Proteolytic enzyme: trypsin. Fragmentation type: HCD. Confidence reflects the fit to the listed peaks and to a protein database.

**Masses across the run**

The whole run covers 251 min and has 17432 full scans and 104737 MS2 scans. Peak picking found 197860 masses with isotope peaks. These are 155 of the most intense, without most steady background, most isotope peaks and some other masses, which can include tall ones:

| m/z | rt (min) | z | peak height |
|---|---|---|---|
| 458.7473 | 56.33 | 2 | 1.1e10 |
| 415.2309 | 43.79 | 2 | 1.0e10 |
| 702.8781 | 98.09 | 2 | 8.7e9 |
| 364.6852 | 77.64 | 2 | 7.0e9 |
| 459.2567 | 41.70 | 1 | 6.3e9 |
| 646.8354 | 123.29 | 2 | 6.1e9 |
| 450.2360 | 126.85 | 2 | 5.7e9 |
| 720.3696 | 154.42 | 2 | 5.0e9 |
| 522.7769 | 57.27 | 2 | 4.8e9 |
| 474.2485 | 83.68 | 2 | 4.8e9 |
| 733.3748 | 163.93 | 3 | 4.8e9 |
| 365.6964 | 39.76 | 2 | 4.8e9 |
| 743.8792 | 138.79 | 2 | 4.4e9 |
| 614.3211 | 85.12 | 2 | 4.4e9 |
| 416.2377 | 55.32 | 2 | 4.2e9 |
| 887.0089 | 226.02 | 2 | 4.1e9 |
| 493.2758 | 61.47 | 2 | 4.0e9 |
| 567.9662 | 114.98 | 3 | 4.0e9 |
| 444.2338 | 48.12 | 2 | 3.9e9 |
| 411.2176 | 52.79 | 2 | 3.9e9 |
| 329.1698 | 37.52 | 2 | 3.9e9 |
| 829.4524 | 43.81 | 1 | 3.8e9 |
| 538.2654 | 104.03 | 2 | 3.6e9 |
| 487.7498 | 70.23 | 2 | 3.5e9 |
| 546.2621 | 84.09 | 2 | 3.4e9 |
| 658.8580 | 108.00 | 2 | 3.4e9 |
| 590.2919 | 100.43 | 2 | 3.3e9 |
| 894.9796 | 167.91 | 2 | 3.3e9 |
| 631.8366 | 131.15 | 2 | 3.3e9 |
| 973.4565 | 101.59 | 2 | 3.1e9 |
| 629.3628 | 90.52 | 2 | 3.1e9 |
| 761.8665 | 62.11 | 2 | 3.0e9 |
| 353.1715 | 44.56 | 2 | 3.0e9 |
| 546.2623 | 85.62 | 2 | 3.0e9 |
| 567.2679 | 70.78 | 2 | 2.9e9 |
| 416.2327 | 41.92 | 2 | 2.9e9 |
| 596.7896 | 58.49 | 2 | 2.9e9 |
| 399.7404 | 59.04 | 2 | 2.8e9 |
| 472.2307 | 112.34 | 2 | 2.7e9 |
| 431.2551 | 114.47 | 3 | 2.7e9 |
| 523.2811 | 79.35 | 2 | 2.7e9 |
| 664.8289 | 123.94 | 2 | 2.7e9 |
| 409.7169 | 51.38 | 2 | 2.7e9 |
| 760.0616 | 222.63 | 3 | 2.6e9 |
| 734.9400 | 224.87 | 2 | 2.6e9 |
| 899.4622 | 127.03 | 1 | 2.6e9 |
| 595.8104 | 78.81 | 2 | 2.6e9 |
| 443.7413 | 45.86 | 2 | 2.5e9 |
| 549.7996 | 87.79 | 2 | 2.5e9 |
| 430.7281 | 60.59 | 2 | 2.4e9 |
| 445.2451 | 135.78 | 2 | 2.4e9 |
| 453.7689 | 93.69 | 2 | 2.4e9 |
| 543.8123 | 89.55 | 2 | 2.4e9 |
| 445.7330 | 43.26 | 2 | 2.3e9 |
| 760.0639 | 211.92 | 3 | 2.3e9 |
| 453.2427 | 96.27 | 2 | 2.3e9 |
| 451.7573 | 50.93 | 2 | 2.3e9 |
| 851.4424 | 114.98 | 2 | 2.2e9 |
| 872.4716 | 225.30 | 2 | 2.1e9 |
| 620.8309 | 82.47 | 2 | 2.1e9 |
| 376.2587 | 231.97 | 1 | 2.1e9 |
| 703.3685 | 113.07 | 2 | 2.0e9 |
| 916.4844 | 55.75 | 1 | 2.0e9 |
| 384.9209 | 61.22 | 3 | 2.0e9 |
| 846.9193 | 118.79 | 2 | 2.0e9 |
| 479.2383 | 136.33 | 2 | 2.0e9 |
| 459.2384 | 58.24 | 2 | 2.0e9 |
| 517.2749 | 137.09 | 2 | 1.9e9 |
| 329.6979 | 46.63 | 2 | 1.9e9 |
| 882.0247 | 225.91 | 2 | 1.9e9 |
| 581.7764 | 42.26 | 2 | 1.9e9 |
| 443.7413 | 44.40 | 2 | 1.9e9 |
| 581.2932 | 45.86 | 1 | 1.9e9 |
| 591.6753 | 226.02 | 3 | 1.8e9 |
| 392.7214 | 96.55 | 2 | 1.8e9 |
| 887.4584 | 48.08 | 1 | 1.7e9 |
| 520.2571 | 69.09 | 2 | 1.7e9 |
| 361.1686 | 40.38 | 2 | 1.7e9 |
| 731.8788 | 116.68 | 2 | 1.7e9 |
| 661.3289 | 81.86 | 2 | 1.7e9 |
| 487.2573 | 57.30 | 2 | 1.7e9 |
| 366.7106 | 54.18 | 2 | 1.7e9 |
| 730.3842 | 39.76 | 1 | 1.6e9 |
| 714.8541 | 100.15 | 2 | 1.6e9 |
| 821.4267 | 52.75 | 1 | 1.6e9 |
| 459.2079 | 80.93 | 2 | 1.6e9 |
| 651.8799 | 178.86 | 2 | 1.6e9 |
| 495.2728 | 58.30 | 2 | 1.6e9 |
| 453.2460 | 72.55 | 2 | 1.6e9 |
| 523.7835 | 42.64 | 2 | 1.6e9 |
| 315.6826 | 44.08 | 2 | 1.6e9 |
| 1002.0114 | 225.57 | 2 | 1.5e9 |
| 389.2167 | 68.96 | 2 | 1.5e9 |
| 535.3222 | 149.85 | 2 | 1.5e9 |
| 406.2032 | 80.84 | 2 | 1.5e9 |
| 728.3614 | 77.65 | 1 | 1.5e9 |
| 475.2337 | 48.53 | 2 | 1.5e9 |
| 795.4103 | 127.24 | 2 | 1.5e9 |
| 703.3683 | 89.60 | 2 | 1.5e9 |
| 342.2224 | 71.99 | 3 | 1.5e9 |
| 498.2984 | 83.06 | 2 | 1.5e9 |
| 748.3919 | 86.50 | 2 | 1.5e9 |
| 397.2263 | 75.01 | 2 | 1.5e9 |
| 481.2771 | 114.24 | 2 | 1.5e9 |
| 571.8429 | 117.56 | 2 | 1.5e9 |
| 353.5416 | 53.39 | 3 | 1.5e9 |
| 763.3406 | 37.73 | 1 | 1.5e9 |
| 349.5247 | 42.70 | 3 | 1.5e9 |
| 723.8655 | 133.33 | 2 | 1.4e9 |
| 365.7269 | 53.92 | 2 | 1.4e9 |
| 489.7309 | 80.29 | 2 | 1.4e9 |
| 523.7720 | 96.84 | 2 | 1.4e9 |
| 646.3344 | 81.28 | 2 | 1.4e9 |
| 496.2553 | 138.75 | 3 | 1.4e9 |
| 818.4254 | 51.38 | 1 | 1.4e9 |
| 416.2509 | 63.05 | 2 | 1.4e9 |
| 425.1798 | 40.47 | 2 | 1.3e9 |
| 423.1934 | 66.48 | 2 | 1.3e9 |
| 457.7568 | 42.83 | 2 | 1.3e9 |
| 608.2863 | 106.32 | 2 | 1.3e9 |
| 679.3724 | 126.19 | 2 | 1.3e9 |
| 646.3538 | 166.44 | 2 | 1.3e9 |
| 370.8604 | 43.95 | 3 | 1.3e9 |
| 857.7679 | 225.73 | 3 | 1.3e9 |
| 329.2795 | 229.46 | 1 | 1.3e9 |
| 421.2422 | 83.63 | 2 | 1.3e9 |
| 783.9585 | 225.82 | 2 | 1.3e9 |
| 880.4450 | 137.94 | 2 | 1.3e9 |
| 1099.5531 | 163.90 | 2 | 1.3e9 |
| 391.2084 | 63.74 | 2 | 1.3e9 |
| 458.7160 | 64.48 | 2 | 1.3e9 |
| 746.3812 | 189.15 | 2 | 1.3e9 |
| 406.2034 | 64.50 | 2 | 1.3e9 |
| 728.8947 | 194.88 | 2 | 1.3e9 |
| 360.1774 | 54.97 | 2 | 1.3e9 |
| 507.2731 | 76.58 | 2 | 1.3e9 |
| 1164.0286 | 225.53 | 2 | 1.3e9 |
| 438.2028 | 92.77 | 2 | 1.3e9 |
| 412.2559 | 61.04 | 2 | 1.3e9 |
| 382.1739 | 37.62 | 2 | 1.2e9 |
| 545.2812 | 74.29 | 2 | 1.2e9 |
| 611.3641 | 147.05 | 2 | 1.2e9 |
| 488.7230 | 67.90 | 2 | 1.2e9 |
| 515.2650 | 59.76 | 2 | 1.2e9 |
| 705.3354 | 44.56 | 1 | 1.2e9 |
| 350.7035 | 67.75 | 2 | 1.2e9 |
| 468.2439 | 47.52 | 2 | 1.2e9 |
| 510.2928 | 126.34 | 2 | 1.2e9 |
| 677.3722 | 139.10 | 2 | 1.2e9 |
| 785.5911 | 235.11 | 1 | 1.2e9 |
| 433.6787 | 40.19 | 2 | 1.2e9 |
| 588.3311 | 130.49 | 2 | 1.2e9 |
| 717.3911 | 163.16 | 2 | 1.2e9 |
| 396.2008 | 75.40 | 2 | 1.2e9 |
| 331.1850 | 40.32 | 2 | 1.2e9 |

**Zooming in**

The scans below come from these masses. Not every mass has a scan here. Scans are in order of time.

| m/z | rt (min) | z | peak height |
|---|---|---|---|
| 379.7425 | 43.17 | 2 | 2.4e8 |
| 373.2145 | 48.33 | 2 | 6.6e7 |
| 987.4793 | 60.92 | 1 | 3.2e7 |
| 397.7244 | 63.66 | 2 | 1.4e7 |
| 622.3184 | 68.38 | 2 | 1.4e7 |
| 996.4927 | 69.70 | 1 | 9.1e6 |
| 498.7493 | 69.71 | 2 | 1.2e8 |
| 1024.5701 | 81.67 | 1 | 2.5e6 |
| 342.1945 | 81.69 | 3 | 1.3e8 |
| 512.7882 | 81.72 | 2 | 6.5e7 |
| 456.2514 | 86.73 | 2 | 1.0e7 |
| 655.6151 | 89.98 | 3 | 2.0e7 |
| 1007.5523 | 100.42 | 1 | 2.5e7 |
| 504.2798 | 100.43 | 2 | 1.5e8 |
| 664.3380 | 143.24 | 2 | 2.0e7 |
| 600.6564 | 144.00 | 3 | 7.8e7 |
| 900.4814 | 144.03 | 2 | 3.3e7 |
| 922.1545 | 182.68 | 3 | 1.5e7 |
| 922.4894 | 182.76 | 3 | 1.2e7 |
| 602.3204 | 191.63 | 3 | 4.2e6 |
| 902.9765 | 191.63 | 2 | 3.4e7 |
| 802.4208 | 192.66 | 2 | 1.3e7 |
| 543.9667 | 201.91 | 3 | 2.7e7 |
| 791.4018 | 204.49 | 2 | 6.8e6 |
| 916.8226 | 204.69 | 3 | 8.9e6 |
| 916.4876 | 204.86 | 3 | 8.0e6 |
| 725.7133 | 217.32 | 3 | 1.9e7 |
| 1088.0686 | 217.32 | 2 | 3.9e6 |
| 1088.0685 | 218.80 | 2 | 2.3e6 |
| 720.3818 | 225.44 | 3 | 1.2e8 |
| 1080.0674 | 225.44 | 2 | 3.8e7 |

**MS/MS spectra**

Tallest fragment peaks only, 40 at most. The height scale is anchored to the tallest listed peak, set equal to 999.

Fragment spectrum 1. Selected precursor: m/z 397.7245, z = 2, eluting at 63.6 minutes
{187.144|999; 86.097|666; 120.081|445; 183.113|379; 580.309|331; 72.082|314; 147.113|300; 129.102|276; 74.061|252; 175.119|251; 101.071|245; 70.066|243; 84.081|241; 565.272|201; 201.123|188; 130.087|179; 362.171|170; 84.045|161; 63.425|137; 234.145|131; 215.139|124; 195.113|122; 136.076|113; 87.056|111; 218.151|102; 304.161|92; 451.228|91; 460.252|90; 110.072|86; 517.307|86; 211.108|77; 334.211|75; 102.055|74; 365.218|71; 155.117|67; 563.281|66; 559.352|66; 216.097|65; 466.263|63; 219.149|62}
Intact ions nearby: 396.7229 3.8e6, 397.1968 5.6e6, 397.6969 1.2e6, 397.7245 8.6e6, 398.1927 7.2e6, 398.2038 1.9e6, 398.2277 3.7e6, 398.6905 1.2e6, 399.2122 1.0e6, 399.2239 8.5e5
Assigned peaks: 147.11 [y1], 218.15 [y2], 365.22 [y3], 466.26 [y4], 580.31 [y5], 215.14 [b2], 129.10 [y1-H2O], 130.09 [y1-NH3], 201.12 [y2-NH3], 563.28 [y5-NH3], 74.06 [a1], 187.14 [a2], 216.10 [int(NT)], 84.08 [imm. K-NH3], 86.10 [imm. L/I], 87.06 [imm. N], 120.08 [imm. F]
Peptide: TLNTFAK
How sure: firm
Lower-ranked matches: nothing close

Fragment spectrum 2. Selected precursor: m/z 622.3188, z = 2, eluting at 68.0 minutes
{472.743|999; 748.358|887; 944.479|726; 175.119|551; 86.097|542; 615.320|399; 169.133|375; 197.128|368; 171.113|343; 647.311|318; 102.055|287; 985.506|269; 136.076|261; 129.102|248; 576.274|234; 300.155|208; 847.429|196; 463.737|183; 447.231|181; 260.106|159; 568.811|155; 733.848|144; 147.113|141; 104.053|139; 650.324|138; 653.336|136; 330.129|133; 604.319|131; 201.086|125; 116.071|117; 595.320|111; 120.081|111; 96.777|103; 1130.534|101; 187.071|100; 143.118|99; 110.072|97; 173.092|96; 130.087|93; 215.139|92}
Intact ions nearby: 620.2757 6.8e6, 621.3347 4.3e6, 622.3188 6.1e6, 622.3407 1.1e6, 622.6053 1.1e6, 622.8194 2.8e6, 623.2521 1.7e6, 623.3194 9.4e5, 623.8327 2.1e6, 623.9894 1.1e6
Assigned peaks: 175.12 [y1], 447.23 [y4], 576.27 [y5], 647.31 [y6], 748.36 [y7], 847.43 [y8], 944.48 [y9], 472.74 [y9²⁺], 1130.53 [y11], 171.11 [b2], 300.16 [b3], 463.74 [y9-H2O²⁺], 143.12 [a2], 169.13 [int(PV-CO)], 173.09 [int(TA)], 187.07 [int(GE)], 197.13 [int(PV)], 201.09 [int(AE)], 86.10 [imm. L/I], 102.06 [imm. E]
Peptide: LGEPVTAESANR
How sure: firm
Lower-ranked matches: nothing close

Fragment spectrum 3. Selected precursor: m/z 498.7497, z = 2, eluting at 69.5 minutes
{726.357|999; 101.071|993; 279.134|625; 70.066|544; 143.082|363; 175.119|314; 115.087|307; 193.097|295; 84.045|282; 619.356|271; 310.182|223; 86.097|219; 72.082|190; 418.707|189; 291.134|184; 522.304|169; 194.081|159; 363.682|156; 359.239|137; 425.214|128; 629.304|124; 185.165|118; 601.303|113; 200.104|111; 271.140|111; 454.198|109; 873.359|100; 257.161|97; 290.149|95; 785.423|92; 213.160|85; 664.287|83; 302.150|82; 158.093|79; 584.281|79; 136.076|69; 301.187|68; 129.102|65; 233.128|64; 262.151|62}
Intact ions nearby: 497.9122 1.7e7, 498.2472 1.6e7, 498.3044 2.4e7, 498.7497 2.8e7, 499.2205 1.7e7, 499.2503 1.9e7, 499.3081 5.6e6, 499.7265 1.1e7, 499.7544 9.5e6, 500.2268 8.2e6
Assigned peaks: 175.12 [y1], 262.15 [y2], 629.30 [y5], 726.36 [y6], 363.68 [y6²⁺], 143.08 [b2], 271.14 [b3], 425.21 [b5], 158.09 [y1-NH3], 418.71 [y7-H2O²⁺], 115.09 [a2], 200.10 [int(AQ)], 302.15 [int(PGF)], 70.07 [imm. P], 84.05 [imm. Q-NH3], 101.07 [imm. Q], 136.08 [imm. Y]
Peptide: AAQPGFYSR
How sure: firm
Lower-ranked matches: nothing close

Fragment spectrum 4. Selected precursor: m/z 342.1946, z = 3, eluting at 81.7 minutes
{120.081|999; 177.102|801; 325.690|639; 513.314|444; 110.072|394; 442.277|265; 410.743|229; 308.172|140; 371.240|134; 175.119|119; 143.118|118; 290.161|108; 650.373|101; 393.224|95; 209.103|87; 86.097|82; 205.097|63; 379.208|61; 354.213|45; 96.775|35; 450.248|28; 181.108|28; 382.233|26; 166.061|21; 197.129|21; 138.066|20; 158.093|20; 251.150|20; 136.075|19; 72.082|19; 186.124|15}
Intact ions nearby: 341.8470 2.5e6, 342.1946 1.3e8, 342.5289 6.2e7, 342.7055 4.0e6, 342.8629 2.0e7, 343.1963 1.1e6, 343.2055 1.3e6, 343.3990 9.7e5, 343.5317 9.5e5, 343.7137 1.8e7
Assigned peaks: 175.12 [y1], 371.24 [y3], 186.12 [y3²⁺], 442.28 [y4], 513.31 [y5], 650.37 [y6], 325.69 [y6²⁺], 382.23 [y7²⁺], 410.74 [y8²⁺], 205.10 [b2], 158.09 [y1-NH3], 354.21 [y3-NH3], 177.10 [a2], 181.11 [int(HA-CO)], 197.13 [int(PV)], 209.10 [int(HA)], 251.15 [int(IH)], 308.17 [int(GIH)], 379.21 [int(GIHA)], 393.22 [int(IHAA)], 72.08 [imm. V], 86.10 [imm. L/I], 110.07 [imm. H], 120.08 [imm. F]
Peptide: GFGIHAAPVR
How sure: firm
Lower-ranked matches: nothing close

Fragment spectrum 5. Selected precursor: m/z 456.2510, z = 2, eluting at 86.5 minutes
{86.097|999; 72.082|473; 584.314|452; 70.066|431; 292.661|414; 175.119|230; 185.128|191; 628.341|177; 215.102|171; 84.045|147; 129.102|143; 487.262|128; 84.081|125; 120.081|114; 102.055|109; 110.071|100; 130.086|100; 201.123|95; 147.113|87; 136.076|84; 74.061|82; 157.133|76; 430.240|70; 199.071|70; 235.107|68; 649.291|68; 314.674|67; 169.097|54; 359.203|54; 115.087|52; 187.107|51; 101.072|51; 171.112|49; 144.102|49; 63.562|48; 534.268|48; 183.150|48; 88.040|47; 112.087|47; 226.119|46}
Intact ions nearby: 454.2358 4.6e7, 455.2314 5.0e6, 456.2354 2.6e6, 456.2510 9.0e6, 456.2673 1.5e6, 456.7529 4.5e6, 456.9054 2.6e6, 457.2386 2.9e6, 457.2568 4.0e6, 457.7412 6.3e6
Assigned peaks: 175.12 [y1], 359.20 [y3], 430.24 [y4], 487.26 [y5], 584.31 [y6], 292.66 [y6²⁺], 215.10 [b2], 187.11 [a2], 169.10 [int(AP)], 226.12 [int(PGA)], 70.07 [imm. P], 72.08 [imm. V], 86.10 [imm. L/I], 88.04 [imm. D], 112.09 [imm. R-NH3]
Peptide: VDLPGAPSR
How sure: firm
Lower-ranked matches: nothing close

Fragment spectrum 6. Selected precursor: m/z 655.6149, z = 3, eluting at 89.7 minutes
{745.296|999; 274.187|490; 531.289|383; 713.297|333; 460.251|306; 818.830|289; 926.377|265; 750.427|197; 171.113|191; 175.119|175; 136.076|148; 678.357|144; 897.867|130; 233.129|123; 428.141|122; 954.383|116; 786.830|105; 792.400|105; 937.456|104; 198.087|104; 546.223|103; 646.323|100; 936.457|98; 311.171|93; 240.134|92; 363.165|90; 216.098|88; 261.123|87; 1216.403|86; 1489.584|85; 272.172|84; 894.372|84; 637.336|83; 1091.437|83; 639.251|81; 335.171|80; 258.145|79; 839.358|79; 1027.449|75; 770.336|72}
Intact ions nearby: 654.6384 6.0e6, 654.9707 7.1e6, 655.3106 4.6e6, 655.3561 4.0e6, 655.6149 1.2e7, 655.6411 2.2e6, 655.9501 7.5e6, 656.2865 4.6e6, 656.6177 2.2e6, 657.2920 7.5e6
Assigned peaks: 175.12 [y1], 274.19 [y2], 839.36 [y7], 954.38 [y8], 1091.44 [y9], 546.22 [y9²⁺], 639.25 [y11²⁺], 1489.58 [y13], 745.30 [y13²⁺], 818.83 [y14²⁺], 897.87 [y16²⁺], 926.38 [y17²⁺], 171.11 [b2], 258.15 [b3], 1027.45 [y9-CH4SO], 713.30 [y13-CH4SO²⁺], 786.83 [y14-CH4SO²⁺], 894.37 [y17-CH4SO²⁺], 240.13 [b3-H2O], 311.17 [b4-H2O], 198.09 [int(GSA-H2O)], 216.10 [int(GSA)], 363.17 [int(GSAF)]
Peptide: IGSAFPDDAHDN(+0.98)TSM(+15.99)DVR
How sure: good
Lower-ranked matches: nothing close

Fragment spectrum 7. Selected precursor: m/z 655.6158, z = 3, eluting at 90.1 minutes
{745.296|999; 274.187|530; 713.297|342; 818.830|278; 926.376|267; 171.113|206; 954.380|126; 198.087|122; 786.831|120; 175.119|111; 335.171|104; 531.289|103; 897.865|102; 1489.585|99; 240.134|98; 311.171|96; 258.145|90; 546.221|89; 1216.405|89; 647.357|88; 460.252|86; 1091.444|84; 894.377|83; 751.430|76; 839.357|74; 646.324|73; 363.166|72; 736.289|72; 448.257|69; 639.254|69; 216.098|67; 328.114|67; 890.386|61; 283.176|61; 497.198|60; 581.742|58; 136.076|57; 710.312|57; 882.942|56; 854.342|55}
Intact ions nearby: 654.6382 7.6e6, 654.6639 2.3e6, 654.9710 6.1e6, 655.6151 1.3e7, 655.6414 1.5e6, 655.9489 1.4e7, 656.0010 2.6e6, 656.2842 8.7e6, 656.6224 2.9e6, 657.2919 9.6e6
Same precursor as scan 6 and at about the same time. The peaks in common include scan 6's y9, y9²⁺, y11²⁺, y13, y13²⁺, y14²⁺, y16²⁺ and y17²⁺.
Assigned peaks: 175.12 [y1], 274.19 [y2], 839.36 [y7], 954.38 [y8], 1091.44 [y9], 546.22 [y9²⁺], 581.74 [y10²⁺], 639.25 [y11²⁺], 1489.59 [y13], 745.30 [y13²⁺], 818.83 [y14²⁺], 854.34 [y15²⁺], 897.87 [y16²⁺], 926.38 [y17²⁺], 171.11 [b2], 258.15 [b3], 890.39 [y8-CH4SO], 713.30 [y13-CH4SO²⁺], 736.29 [y13-H2O²⁺], 786.83 [y14-CH4SO²⁺], 894.38 [y17-CH4SO²⁺], 240.13 [b3-H2O], 311.17 [b4-H2O], 198.09 [int(GSA-H2O)], 216.10 [int(GSA)], 328.11 [int(PDD)], 363.17 [int(GSAF)]
Peptide: IGSAFPDDAHDN(+0.98)TSM(+15.99)DVR
How sure: good
Lower-ranked matches: nothing close

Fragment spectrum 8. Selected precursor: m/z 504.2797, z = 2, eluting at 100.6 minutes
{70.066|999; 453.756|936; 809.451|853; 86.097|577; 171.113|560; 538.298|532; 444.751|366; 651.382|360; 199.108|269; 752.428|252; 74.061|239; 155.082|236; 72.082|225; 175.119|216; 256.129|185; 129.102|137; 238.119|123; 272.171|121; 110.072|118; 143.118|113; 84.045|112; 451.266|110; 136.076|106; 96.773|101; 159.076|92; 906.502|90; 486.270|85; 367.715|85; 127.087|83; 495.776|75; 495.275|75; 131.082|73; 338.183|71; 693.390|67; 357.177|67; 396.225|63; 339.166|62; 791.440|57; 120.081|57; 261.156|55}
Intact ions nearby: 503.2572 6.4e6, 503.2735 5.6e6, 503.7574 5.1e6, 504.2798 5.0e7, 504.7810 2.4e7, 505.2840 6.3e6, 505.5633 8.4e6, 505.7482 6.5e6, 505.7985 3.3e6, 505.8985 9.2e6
Assigned peaks: 175.12 [y1], 338.18 [y2], 451.27 [y3], 538.30 [y4], 651.38 [y5], 752.43 [y6], 809.45 [y7], 906.50 [y8], 453.76 [y8²⁺], 199.11 [b2], 256.13 [b3], 357.18 [b4], 367.72 [y6-H2O²⁺], 791.44 [y7-H2O], 396.23 [y7-H2O²⁺], 444.75 [y8-H2O²⁺], 238.12 [b3-H2O], 339.17 [b4-H2O], 74.06 [a1], 171.11 [a2], 495.28 [p-H2O²⁺], 127.09 [int(PG-CO)], 131.08 [int(GT-CO)], 155.08 [int(PG)], 159.08 [int(GT)], 70.07 [imm. P], 86.10 [imm. L/I], 136.08 [imm. Y], 495.78 [p-H2O²⁺ M+1]
Peptide: TPGTISLYR
How sure: firm
Lower-ranked matches: nothing close

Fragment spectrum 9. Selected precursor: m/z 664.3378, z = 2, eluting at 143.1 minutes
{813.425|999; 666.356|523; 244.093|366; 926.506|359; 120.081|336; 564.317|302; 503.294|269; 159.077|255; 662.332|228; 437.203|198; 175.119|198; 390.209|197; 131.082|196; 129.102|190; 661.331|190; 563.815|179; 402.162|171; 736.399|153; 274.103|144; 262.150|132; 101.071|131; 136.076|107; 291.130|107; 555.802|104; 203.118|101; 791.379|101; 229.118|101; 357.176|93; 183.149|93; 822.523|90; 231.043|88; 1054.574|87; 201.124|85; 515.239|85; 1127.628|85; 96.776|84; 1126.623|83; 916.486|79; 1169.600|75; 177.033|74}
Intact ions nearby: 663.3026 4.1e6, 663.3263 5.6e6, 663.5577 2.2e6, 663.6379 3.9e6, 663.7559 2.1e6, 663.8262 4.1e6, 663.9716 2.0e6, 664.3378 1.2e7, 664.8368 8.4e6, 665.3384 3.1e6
Assigned peaks: 175.12 [y1], 262.15 [y2], 390.21 [y3], 503.29 [y4], 666.36 [y5], 813.43 [y6], 926.51 [y7], 1054.57 [y8], 1169.60 [y9], 159.08 [b2], 274.10 [b3], 402.16 [b4], 131.08 [a2], 244.09 [int(DQ)], 357.18 [int(DQL)], 101.07 [imm. Q], 120.08 [imm. F], 136.08 [imm. Y]
Peptide: SADQLFYLQSR
How sure: firm
Lower-ranked matches: nothing close

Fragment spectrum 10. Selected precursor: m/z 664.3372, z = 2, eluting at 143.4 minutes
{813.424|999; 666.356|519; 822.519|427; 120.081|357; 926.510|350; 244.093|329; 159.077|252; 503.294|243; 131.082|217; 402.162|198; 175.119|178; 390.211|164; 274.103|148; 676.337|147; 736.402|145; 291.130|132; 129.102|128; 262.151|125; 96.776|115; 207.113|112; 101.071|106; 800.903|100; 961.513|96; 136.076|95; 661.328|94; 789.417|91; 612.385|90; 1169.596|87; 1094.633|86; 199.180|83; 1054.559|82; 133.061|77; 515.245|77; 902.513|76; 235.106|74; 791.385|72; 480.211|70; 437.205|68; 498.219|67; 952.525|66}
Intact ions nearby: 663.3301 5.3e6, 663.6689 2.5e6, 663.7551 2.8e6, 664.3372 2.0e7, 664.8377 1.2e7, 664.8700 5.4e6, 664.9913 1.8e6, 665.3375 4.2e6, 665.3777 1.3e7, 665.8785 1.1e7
The same precursor as scan 9 and at about the same time. Recurring here: scan 9's y2, y3, y4, y5, y6, y7, y8 and y9.
Assigned peaks: 175.12 [y1], 262.15 [y2], 390.21 [y3], 503.29 [y4], 666.36 [y5], 813.42 [y6], 926.51 [y7], 1054.56 [y8], 1169.60 [y9], 159.08 [b2], 274.10 [b3], 402.16 [b4], 515.25 [b5], 498.22 [b5-NH3], 131.08 [a2], 244.09 [int(DQ)], 101.07 [imm. Q], 120.08 [imm. F], 136.08 [imm. Y]
Peptide: SADQLFYLQSR
How sure: firm
Lower-ranked matches: nothing close

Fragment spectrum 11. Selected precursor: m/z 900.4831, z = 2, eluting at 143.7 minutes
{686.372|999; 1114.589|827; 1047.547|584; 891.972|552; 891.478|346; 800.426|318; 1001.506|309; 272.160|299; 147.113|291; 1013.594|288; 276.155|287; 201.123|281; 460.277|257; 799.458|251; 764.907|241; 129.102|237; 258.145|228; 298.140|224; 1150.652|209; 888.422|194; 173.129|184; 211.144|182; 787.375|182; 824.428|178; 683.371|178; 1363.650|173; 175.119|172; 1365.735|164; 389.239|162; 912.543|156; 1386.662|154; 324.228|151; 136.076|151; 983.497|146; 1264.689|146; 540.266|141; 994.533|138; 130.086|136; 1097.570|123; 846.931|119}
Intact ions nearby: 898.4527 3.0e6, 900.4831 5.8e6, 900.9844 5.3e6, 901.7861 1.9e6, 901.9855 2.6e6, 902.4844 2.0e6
Assigned peaks: 147.11 [y1], 276.16 [y2], 389.24 [y3], 460.28 [y4], 686.37 [y6], 799.46 [y7], 912.54 [y8], 1013.59 [y9], 1150.65 [y10], 1264.69 [y11], 1365.74 [y12], 683.37 [y12²⁺], 764.91 [y13²⁺], 272.16 [b3], 787.38 [b7], 888.42 [b8], 1001.51 [b9], 1114.59 [b10], 129.10 [y1-H2O], 130.09 [y1-NH3], 258.15 [y2-H2O], 983.50 [b9-H2O], 1097.57 [b10-NH3], 891.48 [p-H2O²⁺], 891.97 [p-NH3²⁺], 173.13 [int(LS-CO)], 201.12 [int(LS)], 211.14 [int(LP)], 298.14 [int(PEA)], 324.23 [int(LLP)], 540.27 [int(PEALE)], 136.08 [imm. Y]
Peptide: ALSYTNHTLLPEALEK
How sure: firm
Lower-ranked matches: nothing close

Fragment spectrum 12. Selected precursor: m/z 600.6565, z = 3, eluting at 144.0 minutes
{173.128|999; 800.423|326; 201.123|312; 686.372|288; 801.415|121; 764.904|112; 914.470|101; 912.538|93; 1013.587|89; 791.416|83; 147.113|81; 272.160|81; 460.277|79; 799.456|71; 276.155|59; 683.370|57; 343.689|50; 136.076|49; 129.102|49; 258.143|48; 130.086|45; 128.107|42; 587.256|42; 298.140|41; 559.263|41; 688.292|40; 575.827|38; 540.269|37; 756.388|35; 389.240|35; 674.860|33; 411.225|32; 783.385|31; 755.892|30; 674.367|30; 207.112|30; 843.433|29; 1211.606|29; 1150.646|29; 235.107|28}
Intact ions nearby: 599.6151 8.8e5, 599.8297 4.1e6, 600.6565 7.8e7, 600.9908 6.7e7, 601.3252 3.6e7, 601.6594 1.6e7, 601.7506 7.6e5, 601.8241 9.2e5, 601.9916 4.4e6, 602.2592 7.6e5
The same neutral mass as scan 11, at another charge and at about the same time. Shared peaks include that scan's y4, y6, y7, y8, y9, y10, y12²⁺ and y13²⁺.
Assigned peaks: 147.11 [y1], 276.16 [y2], 389.24 [y3], 460.28 [y4], 686.37 [y6], 343.69 [y6²⁺], 799.46 [y7], 912.54 [y8], 1013.59 [y9], 1150.65 [y10], 575.83 [y10²⁺], 683.37 [y12²⁺], 764.90 [y13²⁺], 272.16 [b3], 129.10 [y1-H2O], 130.09 [y1-NH3], 258.14 [y2-H2O], 674.37 [y12-H2O²⁺], 674.86 [y12-NH3²⁺], 755.89 [y13-H2O²⁺], 756.39 [y13-NH3²⁺], 298.14 [int(PEA)], 411.23 [int(LPEA)], 540.27 [int(PEALE)], 136.08 [imm. Y]
Peptide: ALSYTNHTLLPEALEK
How sure: firm
Lower-ranked matches: nothing close

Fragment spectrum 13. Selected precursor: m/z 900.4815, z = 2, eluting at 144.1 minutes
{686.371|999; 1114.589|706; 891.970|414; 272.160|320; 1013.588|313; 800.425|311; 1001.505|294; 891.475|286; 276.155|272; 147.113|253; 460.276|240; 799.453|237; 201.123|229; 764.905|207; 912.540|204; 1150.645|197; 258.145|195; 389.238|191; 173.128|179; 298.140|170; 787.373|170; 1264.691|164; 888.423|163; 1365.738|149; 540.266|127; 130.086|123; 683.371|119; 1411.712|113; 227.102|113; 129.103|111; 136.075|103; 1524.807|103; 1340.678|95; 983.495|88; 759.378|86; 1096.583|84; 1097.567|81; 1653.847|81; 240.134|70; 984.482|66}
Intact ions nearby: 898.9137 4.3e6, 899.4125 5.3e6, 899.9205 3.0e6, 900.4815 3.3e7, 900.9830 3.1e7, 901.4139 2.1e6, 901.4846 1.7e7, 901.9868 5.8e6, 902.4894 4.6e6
Same neutral mass as scan 12, in a different charge state and at about the same time. The peaks in common include that scan's y4, y6, y7, y8, y9, y10, y12²⁺ and y13²⁺.
Assigned peaks: 147.11 [y1], 276.16 [y2], 389.24 [y3], 460.28 [y4], 686.37 [y6], 799.45 [y7], 912.54 [y8], 1013.59 [y9], 1150.65 [y10], 1264.69 [y11], 1365.74 [y12], 683.37 [y12²⁺], 764.91 [y13²⁺], 272.16 [b3], 787.37 [b7], 888.42 [b8], 1001.51 [b9], 1114.59 [b10], 1340.68 [b12], 1411.71 [b13], 1524.81 [b14], 1653.85 [b15], 129.10 [y1-H2O], 130.09 [y1-NH3], 258.15 [y2-H2O], 983.50 [b9-H2O], 984.48 [b9-NH3], 1096.58 [b10-H2O], 1097.57 [b10-NH3], 759.38 [a7], 891.48 [p-H2O²⁺], 891.97 [p-NH3²⁺], 173.13 [int(LS-CO)], 201.12 [int(LS)], 227.10 [int(PE)], 298.14 [int(PEA)], 540.27 [int(PEALE)], 136.08 [imm. Y]
Peptide: ALSYTNHTLLPEALEK
How sure: firm
Lower-ranked matches: nothing close

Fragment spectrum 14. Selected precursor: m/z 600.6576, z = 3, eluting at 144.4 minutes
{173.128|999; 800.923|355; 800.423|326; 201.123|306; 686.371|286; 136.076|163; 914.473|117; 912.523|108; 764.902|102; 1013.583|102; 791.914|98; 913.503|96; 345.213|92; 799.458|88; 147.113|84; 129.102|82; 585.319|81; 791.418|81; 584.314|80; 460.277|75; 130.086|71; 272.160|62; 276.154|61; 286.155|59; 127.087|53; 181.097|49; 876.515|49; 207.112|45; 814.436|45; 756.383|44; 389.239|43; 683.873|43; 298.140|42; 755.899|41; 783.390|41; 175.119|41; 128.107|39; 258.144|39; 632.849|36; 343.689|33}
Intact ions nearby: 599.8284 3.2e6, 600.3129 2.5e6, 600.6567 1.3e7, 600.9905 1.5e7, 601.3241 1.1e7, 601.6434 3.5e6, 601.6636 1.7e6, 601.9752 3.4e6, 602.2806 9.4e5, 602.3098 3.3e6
The same neutral mass as scan 11, in a different charge state. Recurring here: that scan's y1, y2, y3, y4, y6, y7, y9 and y13²⁺.
Assigned peaks: 147.11 [y1], 276.15 [y2], 389.24 [y3], 460.28 [y4], 686.37 [y6], 343.69 [y6²⁺], 799.46 [y7], 1013.58 [y9], 632.85 [y11²⁺], 764.90 [y13²⁺], 272.16 [b3], 129.10 [y1-H2O], 130.09 [y1-NH3], 258.14 [y2-H2O], 286.16 [y5-H2O²⁺], 755.90 [y13-H2O²⁺], 756.38 [y13-NH3²⁺], 298.14 [int(PEA)], 136.08 [imm. Y]
Peptide: ALSYTNHTLLPEALEK
How sure: firm
Lower-ranked matches: nothing close

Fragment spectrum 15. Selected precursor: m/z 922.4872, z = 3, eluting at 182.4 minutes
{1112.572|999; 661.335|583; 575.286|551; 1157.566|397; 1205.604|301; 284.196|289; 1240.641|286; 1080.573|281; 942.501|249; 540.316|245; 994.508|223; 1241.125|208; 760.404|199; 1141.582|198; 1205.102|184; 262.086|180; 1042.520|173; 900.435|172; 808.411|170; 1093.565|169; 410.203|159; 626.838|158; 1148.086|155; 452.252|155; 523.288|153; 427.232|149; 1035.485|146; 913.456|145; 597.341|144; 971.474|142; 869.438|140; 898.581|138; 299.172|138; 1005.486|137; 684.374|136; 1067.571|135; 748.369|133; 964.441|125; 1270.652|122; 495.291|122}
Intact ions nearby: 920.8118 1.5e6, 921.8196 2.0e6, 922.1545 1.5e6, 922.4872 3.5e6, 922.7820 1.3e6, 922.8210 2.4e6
Assigned peaks: 760.40 [y6], 994.51 [y8], 1157.57 [y9], 1270.65 [y10], 1112.57 [y20²⁺], 1148.09 [y21²⁺], 1205.10 [y22²⁺], 1240.64 [y23²⁺], 284.20 [b3], 540.32 [b6], 1093.57 [y9-CH4SO], 1080.57 [y20-CH4SO²⁺], 452.25 [b5-NH3], 523.29 [b6-NH3], 299.17 [int(IAN)], 1205.60 [y22²⁺ M+1], 1241.13 [y23²⁺ M+1]
Peptide: VAIANAPGTGVADDKLIYAYLPEM(+15.99)VR selected as M+2
How sure: good
Lower-ranked matches: nothing close

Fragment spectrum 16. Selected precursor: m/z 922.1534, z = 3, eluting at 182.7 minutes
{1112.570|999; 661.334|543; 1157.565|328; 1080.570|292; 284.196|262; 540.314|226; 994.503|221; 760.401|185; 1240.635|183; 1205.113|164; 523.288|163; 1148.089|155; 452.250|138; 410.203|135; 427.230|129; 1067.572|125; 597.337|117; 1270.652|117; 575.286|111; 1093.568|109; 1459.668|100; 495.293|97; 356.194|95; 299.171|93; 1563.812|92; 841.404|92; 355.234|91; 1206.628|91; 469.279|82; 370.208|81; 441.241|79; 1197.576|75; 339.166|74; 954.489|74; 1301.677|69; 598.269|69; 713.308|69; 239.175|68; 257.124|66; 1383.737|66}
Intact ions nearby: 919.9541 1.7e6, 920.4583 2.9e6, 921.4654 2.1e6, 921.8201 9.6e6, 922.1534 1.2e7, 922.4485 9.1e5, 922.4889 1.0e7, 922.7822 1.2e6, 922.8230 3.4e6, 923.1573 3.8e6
Assigned peaks: 760.40 [y6], 994.50 [y8], 1157.57 [y9], 1270.65 [y10], 1383.74 [y11], 1112.57 [y20²⁺], 1148.09 [y21²⁺], 1205.11 [y22²⁺], 1240.64 [y23²⁺], 284.20 [b3], 355.23 [b4], 469.28 [b5], 540.31 [b6], 1093.57 [y9-CH4SO], 1080.57 [y20-CH4SO²⁺], 452.25 [b5-NH3], 523.29 [b6-NH3], 257.12 [int(ANA)], 299.17 [int(IAN)], 370.21 [int(AIAN)]
Peptide: VAIANAPGTGVADDKLIYAYLPEM(+15.99)VR selected as M+1
How sure: good
Lower-ranked matches: nothing close

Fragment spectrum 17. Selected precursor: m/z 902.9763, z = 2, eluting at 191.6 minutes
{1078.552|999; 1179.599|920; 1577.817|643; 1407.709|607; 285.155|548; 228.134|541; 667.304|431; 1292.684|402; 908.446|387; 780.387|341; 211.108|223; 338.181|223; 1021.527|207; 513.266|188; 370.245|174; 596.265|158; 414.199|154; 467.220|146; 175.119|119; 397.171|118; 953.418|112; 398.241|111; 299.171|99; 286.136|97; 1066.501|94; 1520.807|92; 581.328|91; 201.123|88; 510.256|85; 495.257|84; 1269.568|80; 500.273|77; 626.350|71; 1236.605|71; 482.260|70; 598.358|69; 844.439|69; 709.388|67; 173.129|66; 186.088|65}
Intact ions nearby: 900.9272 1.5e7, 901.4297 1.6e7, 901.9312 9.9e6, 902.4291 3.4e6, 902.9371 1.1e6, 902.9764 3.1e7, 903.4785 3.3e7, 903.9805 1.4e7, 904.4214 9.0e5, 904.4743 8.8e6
Assigned peaks: 175.12 [y1], 338.18 [y2], 467.22 [y3], 596.27 [y4], 667.30 [y5], 780.39 [y6], 908.45 [y7], 1021.53 [y8], 1078.55 [y9], 1179.60 [y10], 1292.68 [y11], 1407.71 [y12], 1520.81 [y13], 1577.82 [y14], 228.13 [b2], 285.16 [b3], 398.24 [b4], 513.27 [b5], 626.35 [b6], 844.44 [y15-H2O²⁺], 211.11 [b2-NH3], 495.26 [b5-H2O], 709.39 [b7-H2O], 370.25 [a4], 598.36 [a6], 186.09 [int(QG)], 286.14 [int(GLD)], 299.17 [int(QGL)], 414.20 [int(QGLD)]
Peptide: VQGLDLTGLQIAEEYR
How sure: firm
Lower-ranked matches: nothing close

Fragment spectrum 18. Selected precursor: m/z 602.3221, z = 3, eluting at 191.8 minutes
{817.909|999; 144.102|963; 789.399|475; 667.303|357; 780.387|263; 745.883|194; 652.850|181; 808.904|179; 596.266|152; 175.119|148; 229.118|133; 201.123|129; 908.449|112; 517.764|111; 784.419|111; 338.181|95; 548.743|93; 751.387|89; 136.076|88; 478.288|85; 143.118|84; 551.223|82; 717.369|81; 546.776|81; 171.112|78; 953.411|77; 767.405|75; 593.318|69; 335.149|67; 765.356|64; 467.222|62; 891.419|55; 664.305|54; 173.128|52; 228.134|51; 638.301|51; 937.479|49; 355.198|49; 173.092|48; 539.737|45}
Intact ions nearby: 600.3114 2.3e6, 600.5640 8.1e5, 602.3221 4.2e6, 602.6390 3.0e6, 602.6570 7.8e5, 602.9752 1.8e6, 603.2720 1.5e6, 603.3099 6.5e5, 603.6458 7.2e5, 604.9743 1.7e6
The same neutral mass as scan 17, in a different charge state and at about the same time. Recurring here: scan 17's b2, y1, y2, y3, y4, y5, y6 and y7.
Assigned peaks: 175.12 [y1], 338.18 [y2], 467.22 [y3], 596.27 [y4], 667.30 [y5], 780.39 [y6], 908.45 [y7], 228.13 [b2], 784.42 [b8], 891.42 [y7-NH3], 136.08 [imm. Y]
Peptide: VQGLDLTGLQIAEEYR
How sure: firm
Lower-ranked matches: nothing close

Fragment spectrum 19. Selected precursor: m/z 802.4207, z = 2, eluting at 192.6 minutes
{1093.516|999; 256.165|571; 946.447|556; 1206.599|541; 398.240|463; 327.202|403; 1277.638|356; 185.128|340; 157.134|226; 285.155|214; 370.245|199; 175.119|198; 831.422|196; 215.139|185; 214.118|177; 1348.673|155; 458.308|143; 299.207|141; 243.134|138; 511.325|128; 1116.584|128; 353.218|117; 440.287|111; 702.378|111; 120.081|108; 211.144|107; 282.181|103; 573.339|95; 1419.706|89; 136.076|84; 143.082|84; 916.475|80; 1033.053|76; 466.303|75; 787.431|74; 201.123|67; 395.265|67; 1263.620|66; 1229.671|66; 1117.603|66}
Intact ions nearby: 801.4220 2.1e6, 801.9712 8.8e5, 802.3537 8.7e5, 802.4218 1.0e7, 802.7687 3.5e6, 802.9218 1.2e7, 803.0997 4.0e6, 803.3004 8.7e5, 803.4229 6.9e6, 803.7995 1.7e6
Assigned peaks: none made
Peptide: unassigned

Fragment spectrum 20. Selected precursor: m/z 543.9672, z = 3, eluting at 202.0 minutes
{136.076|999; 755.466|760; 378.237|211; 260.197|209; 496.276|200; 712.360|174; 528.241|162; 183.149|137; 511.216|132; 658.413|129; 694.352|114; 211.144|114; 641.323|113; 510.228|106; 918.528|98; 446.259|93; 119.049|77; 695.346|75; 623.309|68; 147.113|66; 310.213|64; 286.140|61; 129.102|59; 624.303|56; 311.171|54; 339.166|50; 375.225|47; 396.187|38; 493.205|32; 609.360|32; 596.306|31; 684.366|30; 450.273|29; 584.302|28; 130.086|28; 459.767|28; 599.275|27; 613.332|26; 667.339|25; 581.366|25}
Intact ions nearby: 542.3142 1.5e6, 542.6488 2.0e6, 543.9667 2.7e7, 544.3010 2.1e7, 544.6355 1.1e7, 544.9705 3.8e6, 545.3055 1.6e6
Assigned peaks: none made
Peptide: no peptide assigned

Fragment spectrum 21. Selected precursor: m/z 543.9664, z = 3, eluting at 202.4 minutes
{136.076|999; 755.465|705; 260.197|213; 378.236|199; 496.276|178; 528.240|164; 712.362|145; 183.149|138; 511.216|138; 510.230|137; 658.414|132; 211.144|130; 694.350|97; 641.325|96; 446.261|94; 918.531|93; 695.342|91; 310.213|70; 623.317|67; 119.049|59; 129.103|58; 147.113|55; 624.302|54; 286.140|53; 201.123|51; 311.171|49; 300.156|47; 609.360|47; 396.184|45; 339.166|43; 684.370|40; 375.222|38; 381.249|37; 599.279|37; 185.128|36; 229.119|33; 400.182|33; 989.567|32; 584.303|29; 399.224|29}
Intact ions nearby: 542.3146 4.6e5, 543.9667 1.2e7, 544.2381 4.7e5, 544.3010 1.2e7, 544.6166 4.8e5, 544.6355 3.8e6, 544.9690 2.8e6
Assigned peaks: none made
Peptide: no reliable match

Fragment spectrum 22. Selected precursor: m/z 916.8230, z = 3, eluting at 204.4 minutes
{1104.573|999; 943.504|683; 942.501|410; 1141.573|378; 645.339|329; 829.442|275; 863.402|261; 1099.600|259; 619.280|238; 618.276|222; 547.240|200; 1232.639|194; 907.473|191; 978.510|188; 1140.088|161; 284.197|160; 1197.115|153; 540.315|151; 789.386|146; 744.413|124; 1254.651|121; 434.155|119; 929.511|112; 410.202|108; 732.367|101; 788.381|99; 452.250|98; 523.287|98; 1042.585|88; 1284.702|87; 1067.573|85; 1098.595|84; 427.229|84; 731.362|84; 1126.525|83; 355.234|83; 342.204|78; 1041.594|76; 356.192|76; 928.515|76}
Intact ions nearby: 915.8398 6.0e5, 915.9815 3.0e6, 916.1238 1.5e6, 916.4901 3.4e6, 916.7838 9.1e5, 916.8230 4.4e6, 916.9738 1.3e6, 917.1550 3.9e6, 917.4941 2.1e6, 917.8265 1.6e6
Assigned peaks: 744.41 [y6], 907.47 [y7], 978.51 [y8], 1141.57 [y9], 1254.65 [y10], 1104.57 [y20²⁺], 1140.09 [y21²⁺], 1197.12 [y22²⁺], 1232.64 [y23²⁺], 284.20 [b3], 355.23 [b4], 540.32 [b6], 452.25 [b5-NH3], 523.29 [b6-NH3], 1098.60 [b22-H2O²⁺]
Peptide: VAIANAPGTGVADDKLIYAYLPEMVR selected as M+1
How sure: good
Lower-ranked matches: nothing close

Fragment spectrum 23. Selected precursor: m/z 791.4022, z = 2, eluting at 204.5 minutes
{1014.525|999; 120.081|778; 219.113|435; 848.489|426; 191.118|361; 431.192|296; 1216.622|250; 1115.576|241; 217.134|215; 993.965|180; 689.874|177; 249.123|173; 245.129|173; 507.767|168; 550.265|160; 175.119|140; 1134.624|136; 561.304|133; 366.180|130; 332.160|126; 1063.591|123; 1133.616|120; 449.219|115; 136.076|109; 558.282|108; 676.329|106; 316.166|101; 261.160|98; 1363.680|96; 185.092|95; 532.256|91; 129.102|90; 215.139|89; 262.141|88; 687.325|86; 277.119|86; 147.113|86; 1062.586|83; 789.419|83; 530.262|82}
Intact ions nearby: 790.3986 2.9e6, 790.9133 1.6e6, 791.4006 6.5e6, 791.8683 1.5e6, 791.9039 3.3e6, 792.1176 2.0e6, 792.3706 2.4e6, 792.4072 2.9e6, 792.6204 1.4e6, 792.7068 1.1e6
Assigned peaks: 147.11 [y1], 262.14 [y2], 561.30 [y4], 676.33 [y5], 789.42 [y6], 1014.53 [y8], 507.77 [y8²⁺], 1115.58 [y9], 1216.62 [y10], 1363.68 [y11], 219.11 [b2], 366.18 [b3], 129.10 [y1-H2O], 449.22 [b4-H2O], 550.27 [b5-H2O], 191.12 [a2], 249.12 [int(FT)], 120.08 [imm. F]
Peptide: AFFTTPQLDWIDK
How sure: firm
Lower-ranked matches: nothing close

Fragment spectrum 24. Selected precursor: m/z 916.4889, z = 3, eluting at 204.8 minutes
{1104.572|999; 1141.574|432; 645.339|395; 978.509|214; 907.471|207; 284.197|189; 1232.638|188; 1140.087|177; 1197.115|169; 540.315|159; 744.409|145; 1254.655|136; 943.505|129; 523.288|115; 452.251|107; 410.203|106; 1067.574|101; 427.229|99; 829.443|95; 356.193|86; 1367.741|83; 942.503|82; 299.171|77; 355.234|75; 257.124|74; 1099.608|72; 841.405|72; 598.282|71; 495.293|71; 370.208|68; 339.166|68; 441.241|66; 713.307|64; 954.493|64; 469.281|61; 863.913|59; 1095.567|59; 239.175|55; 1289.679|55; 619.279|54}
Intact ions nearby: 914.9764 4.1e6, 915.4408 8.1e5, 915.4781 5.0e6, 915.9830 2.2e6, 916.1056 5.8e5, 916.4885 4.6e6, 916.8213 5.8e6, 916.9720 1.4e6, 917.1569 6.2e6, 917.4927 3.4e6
Assigned peaks: 744.41 [y6], 907.47 [y7], 978.51 [y8], 1141.57 [y9], 1254.66 [y10], 1367.74 [y11], 1104.57 [y20²⁺], 1140.09 [y21²⁺], 1197.12 [y22²⁺], 1232.64 [y23²⁺], 284.20 [b3], 355.23 [b4], 469.28 [b5], 540.32 [b6], 1095.57 [y20-H2O²⁺], 452.25 [b5-NH3], 523.29 [b6-NH3], 257.12 [int(ANA)], 299.17 [int(IAN)], 370.21 [int(AIAN)]
Peptide: VAIANAPGTGVADDKLIYAYLPEMVR
How sure: good
Lower-ranked matches: nothing close

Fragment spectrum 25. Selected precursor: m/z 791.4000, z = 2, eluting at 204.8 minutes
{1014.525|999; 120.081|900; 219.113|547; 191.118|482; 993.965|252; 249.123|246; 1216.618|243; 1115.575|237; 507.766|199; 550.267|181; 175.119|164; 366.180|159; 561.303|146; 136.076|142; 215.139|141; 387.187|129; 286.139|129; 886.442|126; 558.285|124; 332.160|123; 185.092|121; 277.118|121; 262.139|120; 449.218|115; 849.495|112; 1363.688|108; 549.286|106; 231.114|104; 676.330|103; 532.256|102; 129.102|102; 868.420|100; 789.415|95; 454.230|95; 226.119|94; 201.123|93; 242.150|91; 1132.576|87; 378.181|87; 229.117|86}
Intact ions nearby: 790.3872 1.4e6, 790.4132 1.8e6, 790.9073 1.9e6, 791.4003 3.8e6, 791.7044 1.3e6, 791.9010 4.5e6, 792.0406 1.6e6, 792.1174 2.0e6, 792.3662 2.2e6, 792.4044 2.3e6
The same precursor as scan 23 and at about the same time. The peaks in common include that scan's y4, y5, y6, y8, y8²⁺, y9, y10 and y11.
Assigned peaks: 262.14 [y2], 561.30 [y4], 676.33 [y5], 789.42 [y6], 1014.53 [y8], 507.77 [y8²⁺], 1115.58 [y9], 558.29 [y9²⁺], 1216.62 [y10], 1363.69 [y11], 219.11 [b2], 366.18 [b3], 129.10 [y1-H2O], 549.29 [y9-H2O²⁺], 449.22 [b4-H2O], 550.27 [b5-H2O], 191.12 [a2], 201.12 [int(LD-CO)], 226.12 [int(PQ)], 229.12 [int(LD)], 231.11 [int(FT-H2O)], 242.15 [int(QL)], 249.12 [int(FT)], 454.23 [int(PQLD)], 120.08 [imm. F]
Peptide: AFFTTPQLDWIDK
How sure: firm
Lower-ranked matches: nothing close

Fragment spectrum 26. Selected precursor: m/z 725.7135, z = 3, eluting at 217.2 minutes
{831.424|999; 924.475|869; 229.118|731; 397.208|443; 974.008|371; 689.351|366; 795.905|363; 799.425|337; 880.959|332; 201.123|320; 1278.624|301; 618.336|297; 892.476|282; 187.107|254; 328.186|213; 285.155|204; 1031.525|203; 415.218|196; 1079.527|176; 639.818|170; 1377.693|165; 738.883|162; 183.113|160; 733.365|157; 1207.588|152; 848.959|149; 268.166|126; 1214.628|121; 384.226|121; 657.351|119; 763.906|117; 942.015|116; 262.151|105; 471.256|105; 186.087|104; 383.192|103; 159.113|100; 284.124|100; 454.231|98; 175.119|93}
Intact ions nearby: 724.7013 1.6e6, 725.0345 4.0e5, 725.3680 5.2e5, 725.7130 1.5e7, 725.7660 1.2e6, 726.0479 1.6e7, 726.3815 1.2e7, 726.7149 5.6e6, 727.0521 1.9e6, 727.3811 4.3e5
Assigned peaks: 175.12 [y1], 733.37 [y6], 1079.53 [y9], 1207.59 [y10], 1278.62 [y11], 639.82 [y11²⁺], 1377.69 [y12], 689.35 [y12²⁺], 738.88 [y13²⁺], 795.91 [y14²⁺], 831.42 [y15²⁺], 880.96 [y16²⁺], 924.48 [y17²⁺], 974.01 [y18²⁺], 1031.53 [y19²⁺], 229.12 [b2], 328.19 [b3], 415.22 [b4], 1214.63 [y11-CH4SO], 657.35 [y12-CH4SO²⁺], 763.91 [y14-CH4SO²⁺], 799.43 [y15-CH4SO²⁺], 848.96 [y16-CH4SO²⁺], 892.48 [y17-CH4SO²⁺], 942.02 [y18-CH4SO²⁺], 397.21 [b4-H2O], 201.12 [a2], 159.11 [int(VS-CO)], 186.09 [int(AN)], 187.11 [int(VS)], 285.16 [int(VAN)], 384.23 [int(VANV)]
Peptide: LDVSVANVVAQAM(+15.99)KEWATAR
How sure: firm
Lower-ranked matches: nothing close

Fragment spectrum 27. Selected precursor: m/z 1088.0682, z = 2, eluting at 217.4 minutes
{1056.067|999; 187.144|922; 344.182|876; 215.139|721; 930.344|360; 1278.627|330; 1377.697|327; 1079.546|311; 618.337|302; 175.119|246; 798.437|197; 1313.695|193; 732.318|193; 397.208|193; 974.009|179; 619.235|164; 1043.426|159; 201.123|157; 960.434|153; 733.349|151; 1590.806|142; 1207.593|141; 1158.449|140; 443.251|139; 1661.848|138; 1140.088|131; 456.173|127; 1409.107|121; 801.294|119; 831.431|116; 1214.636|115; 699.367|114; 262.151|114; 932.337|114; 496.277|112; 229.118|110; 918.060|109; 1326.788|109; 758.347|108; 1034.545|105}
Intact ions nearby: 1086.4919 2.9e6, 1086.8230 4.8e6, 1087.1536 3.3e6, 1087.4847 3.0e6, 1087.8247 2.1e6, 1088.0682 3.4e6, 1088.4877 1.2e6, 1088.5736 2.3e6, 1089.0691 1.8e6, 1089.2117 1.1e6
The same neutral mass as scan 26, in a different charge state and at about the same time. Shared peaks include that scan's b2, y1, y10, y11, y12, y15²⁺ and y18²⁺.
Assigned peaks: 175.12 [y1], 1207.59 [y10], 1278.63 [y11], 1377.70 [y12], 1590.81 [y14], 1661.85 [y15], 831.43 [y15²⁺], 974.01 [y18²⁺], 229.12 [b2], 699.37 [b7], 798.44 [b8], 1214.64 [y11-CH4SO], 1313.70 [y12-CH4SO], 397.21 [b4-H2O], 496.28 [b5-H2O], 201.12 [a2], 1056.07 [p-CH4SO²⁺]
Peptide: LDVSVANVVAQAM(+15.99)KEWATAR
How sure: firm
Lower-ranked matches: nothing close

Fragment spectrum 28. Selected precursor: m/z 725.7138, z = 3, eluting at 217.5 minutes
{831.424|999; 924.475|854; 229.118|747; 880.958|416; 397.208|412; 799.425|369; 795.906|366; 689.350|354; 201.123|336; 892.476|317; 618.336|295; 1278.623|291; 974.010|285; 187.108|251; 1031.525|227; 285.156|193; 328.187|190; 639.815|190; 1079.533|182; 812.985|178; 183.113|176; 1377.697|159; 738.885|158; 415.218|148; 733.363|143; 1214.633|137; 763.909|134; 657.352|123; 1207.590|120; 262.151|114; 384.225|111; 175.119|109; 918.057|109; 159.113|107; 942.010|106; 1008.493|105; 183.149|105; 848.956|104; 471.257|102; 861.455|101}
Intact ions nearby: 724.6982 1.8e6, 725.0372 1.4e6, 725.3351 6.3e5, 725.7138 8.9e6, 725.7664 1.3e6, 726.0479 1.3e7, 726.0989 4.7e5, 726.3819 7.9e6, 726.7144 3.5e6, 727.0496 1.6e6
Same precursor as scan 26 and at about the same time. Shared peaks include scan 26's y12²⁺, y13²⁺, y14²⁺, y15²⁺, y16²⁺, y17²⁺, y18²⁺ and y19²⁺.
Assigned peaks: 175.12 [y1], 733.36 [y6], 861.46 [y7], 1008.49 [y8], 1079.53 [y9], 1207.59 [y10], 1278.62 [y11], 639.82 [y11²⁺], 1377.70 [y12], 689.35 [y12²⁺], 738.89 [y13²⁺], 795.91 [y14²⁺], 831.42 [y15²⁺], 880.96 [y16²⁺], 924.48 [y17²⁺], 974.01 [y18²⁺], 1031.53 [y19²⁺], 229.12 [b2], 328.19 [b3], 415.22 [b4], 1214.63 [y11-CH4SO], 657.35 [y12-CH4SO²⁺], 763.91 [y14-CH4SO²⁺], 799.43 [y15-CH4SO²⁺], 848.96 [y16-CH4SO²⁺], 892.48 [y17-CH4SO²⁺], 942.01 [y18-CH4SO²⁺], 397.21 [b4-H2O], 201.12 [a2], 159.11 [int(VS-CO)], 187.11 [int(VS)], 285.16 [int(VAN)], 384.23 [int(VANV)]
Peptide: LDVSVANVVAQAM(+15.99)KEWATAR
How sure: firm
Lower-ranked matches: nothing close

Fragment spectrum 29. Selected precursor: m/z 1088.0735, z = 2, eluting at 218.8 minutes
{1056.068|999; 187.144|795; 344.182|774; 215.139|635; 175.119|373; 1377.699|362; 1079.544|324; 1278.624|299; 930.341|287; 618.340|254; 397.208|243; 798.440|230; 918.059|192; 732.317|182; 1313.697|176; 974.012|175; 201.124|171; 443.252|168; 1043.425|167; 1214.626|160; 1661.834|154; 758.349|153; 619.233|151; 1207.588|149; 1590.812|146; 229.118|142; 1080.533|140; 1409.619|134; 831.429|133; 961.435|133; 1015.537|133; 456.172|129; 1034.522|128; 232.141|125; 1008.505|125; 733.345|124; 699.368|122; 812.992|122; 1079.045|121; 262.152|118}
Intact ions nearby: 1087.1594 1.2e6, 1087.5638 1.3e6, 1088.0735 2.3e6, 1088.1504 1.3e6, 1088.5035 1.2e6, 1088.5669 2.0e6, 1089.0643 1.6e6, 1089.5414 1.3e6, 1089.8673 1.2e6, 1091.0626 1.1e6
Same precursor as scan 27. Shared peaks include that scan's y1, y10, y11, y12, y14, y15, y15²⁺ and y18²⁺.
Assigned peaks: 175.12 [y1], 1008.51 [y8], 1079.54 [y9], 1207.59 [y10], 1278.62 [y11], 1377.70 [y12], 1590.81 [y14], 1661.83 [y15], 831.43 [y15²⁺], 974.01 [y18²⁺], 229.12 [b2], 699.37 [b7], 798.44 [b8], 1015.54 [y9-CH4SO], 1214.63 [y11-CH4SO], 1313.70 [y12-CH4SO], 397.21 [b4-H2O], 201.12 [a2], 1056.07 [p-CH4SO²⁺], 1079.05 [p-H2O²⁺], 1080.53 [y9 M+1]
Peptide: LDVSVANVVAQAM(+15.99)KEWATAR
How sure: good
Lower-ranked matches: nothing close

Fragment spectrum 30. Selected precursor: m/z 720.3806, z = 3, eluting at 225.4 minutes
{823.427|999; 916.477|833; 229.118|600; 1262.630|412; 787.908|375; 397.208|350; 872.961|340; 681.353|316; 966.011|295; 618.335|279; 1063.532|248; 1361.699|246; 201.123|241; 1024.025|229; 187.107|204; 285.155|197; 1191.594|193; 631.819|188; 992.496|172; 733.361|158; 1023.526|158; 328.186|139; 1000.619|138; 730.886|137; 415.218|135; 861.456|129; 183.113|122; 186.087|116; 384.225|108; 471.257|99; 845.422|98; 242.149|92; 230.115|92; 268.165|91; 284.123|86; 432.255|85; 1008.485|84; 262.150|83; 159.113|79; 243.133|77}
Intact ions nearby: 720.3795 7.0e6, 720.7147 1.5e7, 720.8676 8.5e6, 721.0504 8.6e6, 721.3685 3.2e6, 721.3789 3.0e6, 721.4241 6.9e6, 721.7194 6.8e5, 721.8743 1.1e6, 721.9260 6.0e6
Against scan 26, this peptide measures about 16.00 Da lighter. The peaks in common include that scan's b2, b3, b4 and y6. Moved by the same mass, divided by the ion's charge: that scan's y9 to 1063.53, y10 to 1191.59, y11 to 1262.63, y11²⁺ to 631.82, y12 to 1361.70.
Assigned peaks: 733.36 [y6], 861.46 [y7], 992.50 [y8], 1063.53 [y9], 1191.59 [y10], 1262.63 [y11], 631.82 [y11²⁺], 1361.70 [y12], 681.35 [y12²⁺], 730.89 [y13²⁺], 787.91 [y14²⁺], 823.43 [y15²⁺], 872.96 [y16²⁺], 916.48 [y17²⁺], 966.01 [y18²⁺], 1023.53 [y19²⁺], 229.12 [b2], 328.19 [b3], 415.22 [b4], 397.21 [b4-H2O], 201.12 [a2], 159.11 [int(VS-CO)], 186.09 [int(AN)], 187.11 [int(VS)], 285.16 [int(VAN)], 384.23 [int(VANV)], 1024.03 [y19²⁺ M+1]
Peptide: LDVSVANVVAQAMKEWATAR
How sure: firm
Lower-ranked matches: nothing close

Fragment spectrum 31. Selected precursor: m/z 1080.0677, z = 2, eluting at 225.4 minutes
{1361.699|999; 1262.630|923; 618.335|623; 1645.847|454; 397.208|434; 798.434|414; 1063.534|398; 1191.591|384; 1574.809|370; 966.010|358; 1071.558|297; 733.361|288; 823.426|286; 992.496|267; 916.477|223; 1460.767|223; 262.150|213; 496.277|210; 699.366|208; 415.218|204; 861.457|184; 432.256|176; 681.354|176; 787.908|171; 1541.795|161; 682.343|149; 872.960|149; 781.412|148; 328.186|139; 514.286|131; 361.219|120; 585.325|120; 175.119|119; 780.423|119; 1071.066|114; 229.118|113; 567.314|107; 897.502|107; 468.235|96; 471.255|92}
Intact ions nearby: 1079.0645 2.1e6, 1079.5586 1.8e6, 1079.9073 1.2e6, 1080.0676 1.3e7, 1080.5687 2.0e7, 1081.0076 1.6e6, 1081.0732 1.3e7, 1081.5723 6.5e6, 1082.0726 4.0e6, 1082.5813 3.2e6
Same neutral mass as scan 30, at another charge and at about the same time. Shared peaks include that scan's y11, y12, y12²⁺, y14²⁺, y15²⁺, y16²⁺, y17²⁺ and y18²⁺.
Assigned peaks: 175.12 [y1], 733.36 [y6], 861.46 [y7], 992.50 [y8], 1063.53 [y9], 1191.59 [y10], 1262.63 [y11], 1361.70 [y12], 681.35 [y12²⁺], 1460.77 [y13], 1574.81 [y14], 787.91 [y14²⁺], 1645.85 [y15], 823.43 [y15²⁺], 872.96 [y16²⁺], 916.48 [y17²⁺], 966.01 [y18²⁺], 229.12 [b2], 328.19 [b3], 415.22 [b4], 514.29 [b5], 585.33 [b6], 699.37 [b7], 798.43 [b8], 897.50 [b9], 397.21 [b4-H2O], 496.28 [b5-H2O], 567.31 [b6-H2O], 682.34 [b7-NH3], 780.42 [b8-H2O], 781.41 [b8-NH3], 1071.07 [p-H2O²⁺], 1071.56 [p-NH3²⁺]
Peptide: LDVSVANVVAQAMKEWATAR
How sure: firm
Lower-ranked matches: nothing close

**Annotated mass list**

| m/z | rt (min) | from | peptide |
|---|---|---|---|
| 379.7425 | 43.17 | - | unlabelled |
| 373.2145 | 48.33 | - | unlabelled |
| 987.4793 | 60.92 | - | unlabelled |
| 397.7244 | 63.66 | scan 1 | TLNTFAK |
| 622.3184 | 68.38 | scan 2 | LGEPVTAESANR |
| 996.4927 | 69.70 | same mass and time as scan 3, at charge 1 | AAQPGFYSR |
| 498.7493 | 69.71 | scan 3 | AAQPGFYSR |
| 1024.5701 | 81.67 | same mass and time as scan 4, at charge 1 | GFGIHAAPVR |
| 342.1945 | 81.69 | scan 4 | GFGIHAAPVR |
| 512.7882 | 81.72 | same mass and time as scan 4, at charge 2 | GFGIHAAPVR |
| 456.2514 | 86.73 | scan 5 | VDLPGAPSR |
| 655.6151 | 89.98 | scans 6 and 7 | IGSAFPDDAHDN(+0.98)TSM(+15.99)DVR |
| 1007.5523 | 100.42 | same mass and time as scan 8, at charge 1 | TPGTISLYR |
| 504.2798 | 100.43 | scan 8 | TPGTISLYR |
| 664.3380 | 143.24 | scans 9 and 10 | SADQLFYLQSR |
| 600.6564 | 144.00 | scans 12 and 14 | ALSYTNHTLLPEALEK |
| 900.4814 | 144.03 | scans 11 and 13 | ALSYTNHTLLPEALEK |
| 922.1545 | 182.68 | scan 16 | VAIANAPGTGVADDKLIYAYLPEM(+15.99)VR selected as M+1 |
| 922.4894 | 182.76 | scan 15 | VAIANAPGTGVADDKLIYAYLPEM(+15.99)VR selected as M+2 |
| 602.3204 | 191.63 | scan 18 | VQGLDLTGLQIAEEYR |
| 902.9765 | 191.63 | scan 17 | VQGLDLTGLQIAEEYR |
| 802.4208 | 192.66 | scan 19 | unlabelled |
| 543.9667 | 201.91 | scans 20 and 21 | unlabelled |
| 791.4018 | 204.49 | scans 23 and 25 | AFFTTPQLDWIDK |
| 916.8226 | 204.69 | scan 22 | VAIANAPGTGVADDKLIYAYLPEMVR selected as M+1 |
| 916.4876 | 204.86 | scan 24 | VAIANAPGTGVADDKLIYAYLPEMVR |
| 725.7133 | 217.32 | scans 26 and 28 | LDVSVANVVAQAM(+15.99)KEWATAR |
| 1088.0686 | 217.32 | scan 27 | LDVSVANVVAQAM(+15.99)KEWATAR |
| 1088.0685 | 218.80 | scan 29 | LDVSVANVVAQAM(+15.99)KEWATAR |
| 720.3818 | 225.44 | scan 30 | LDVSVANVVAQAMKEWATAR |
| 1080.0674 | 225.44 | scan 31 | LDVSVANVVAQAMKEWATAR |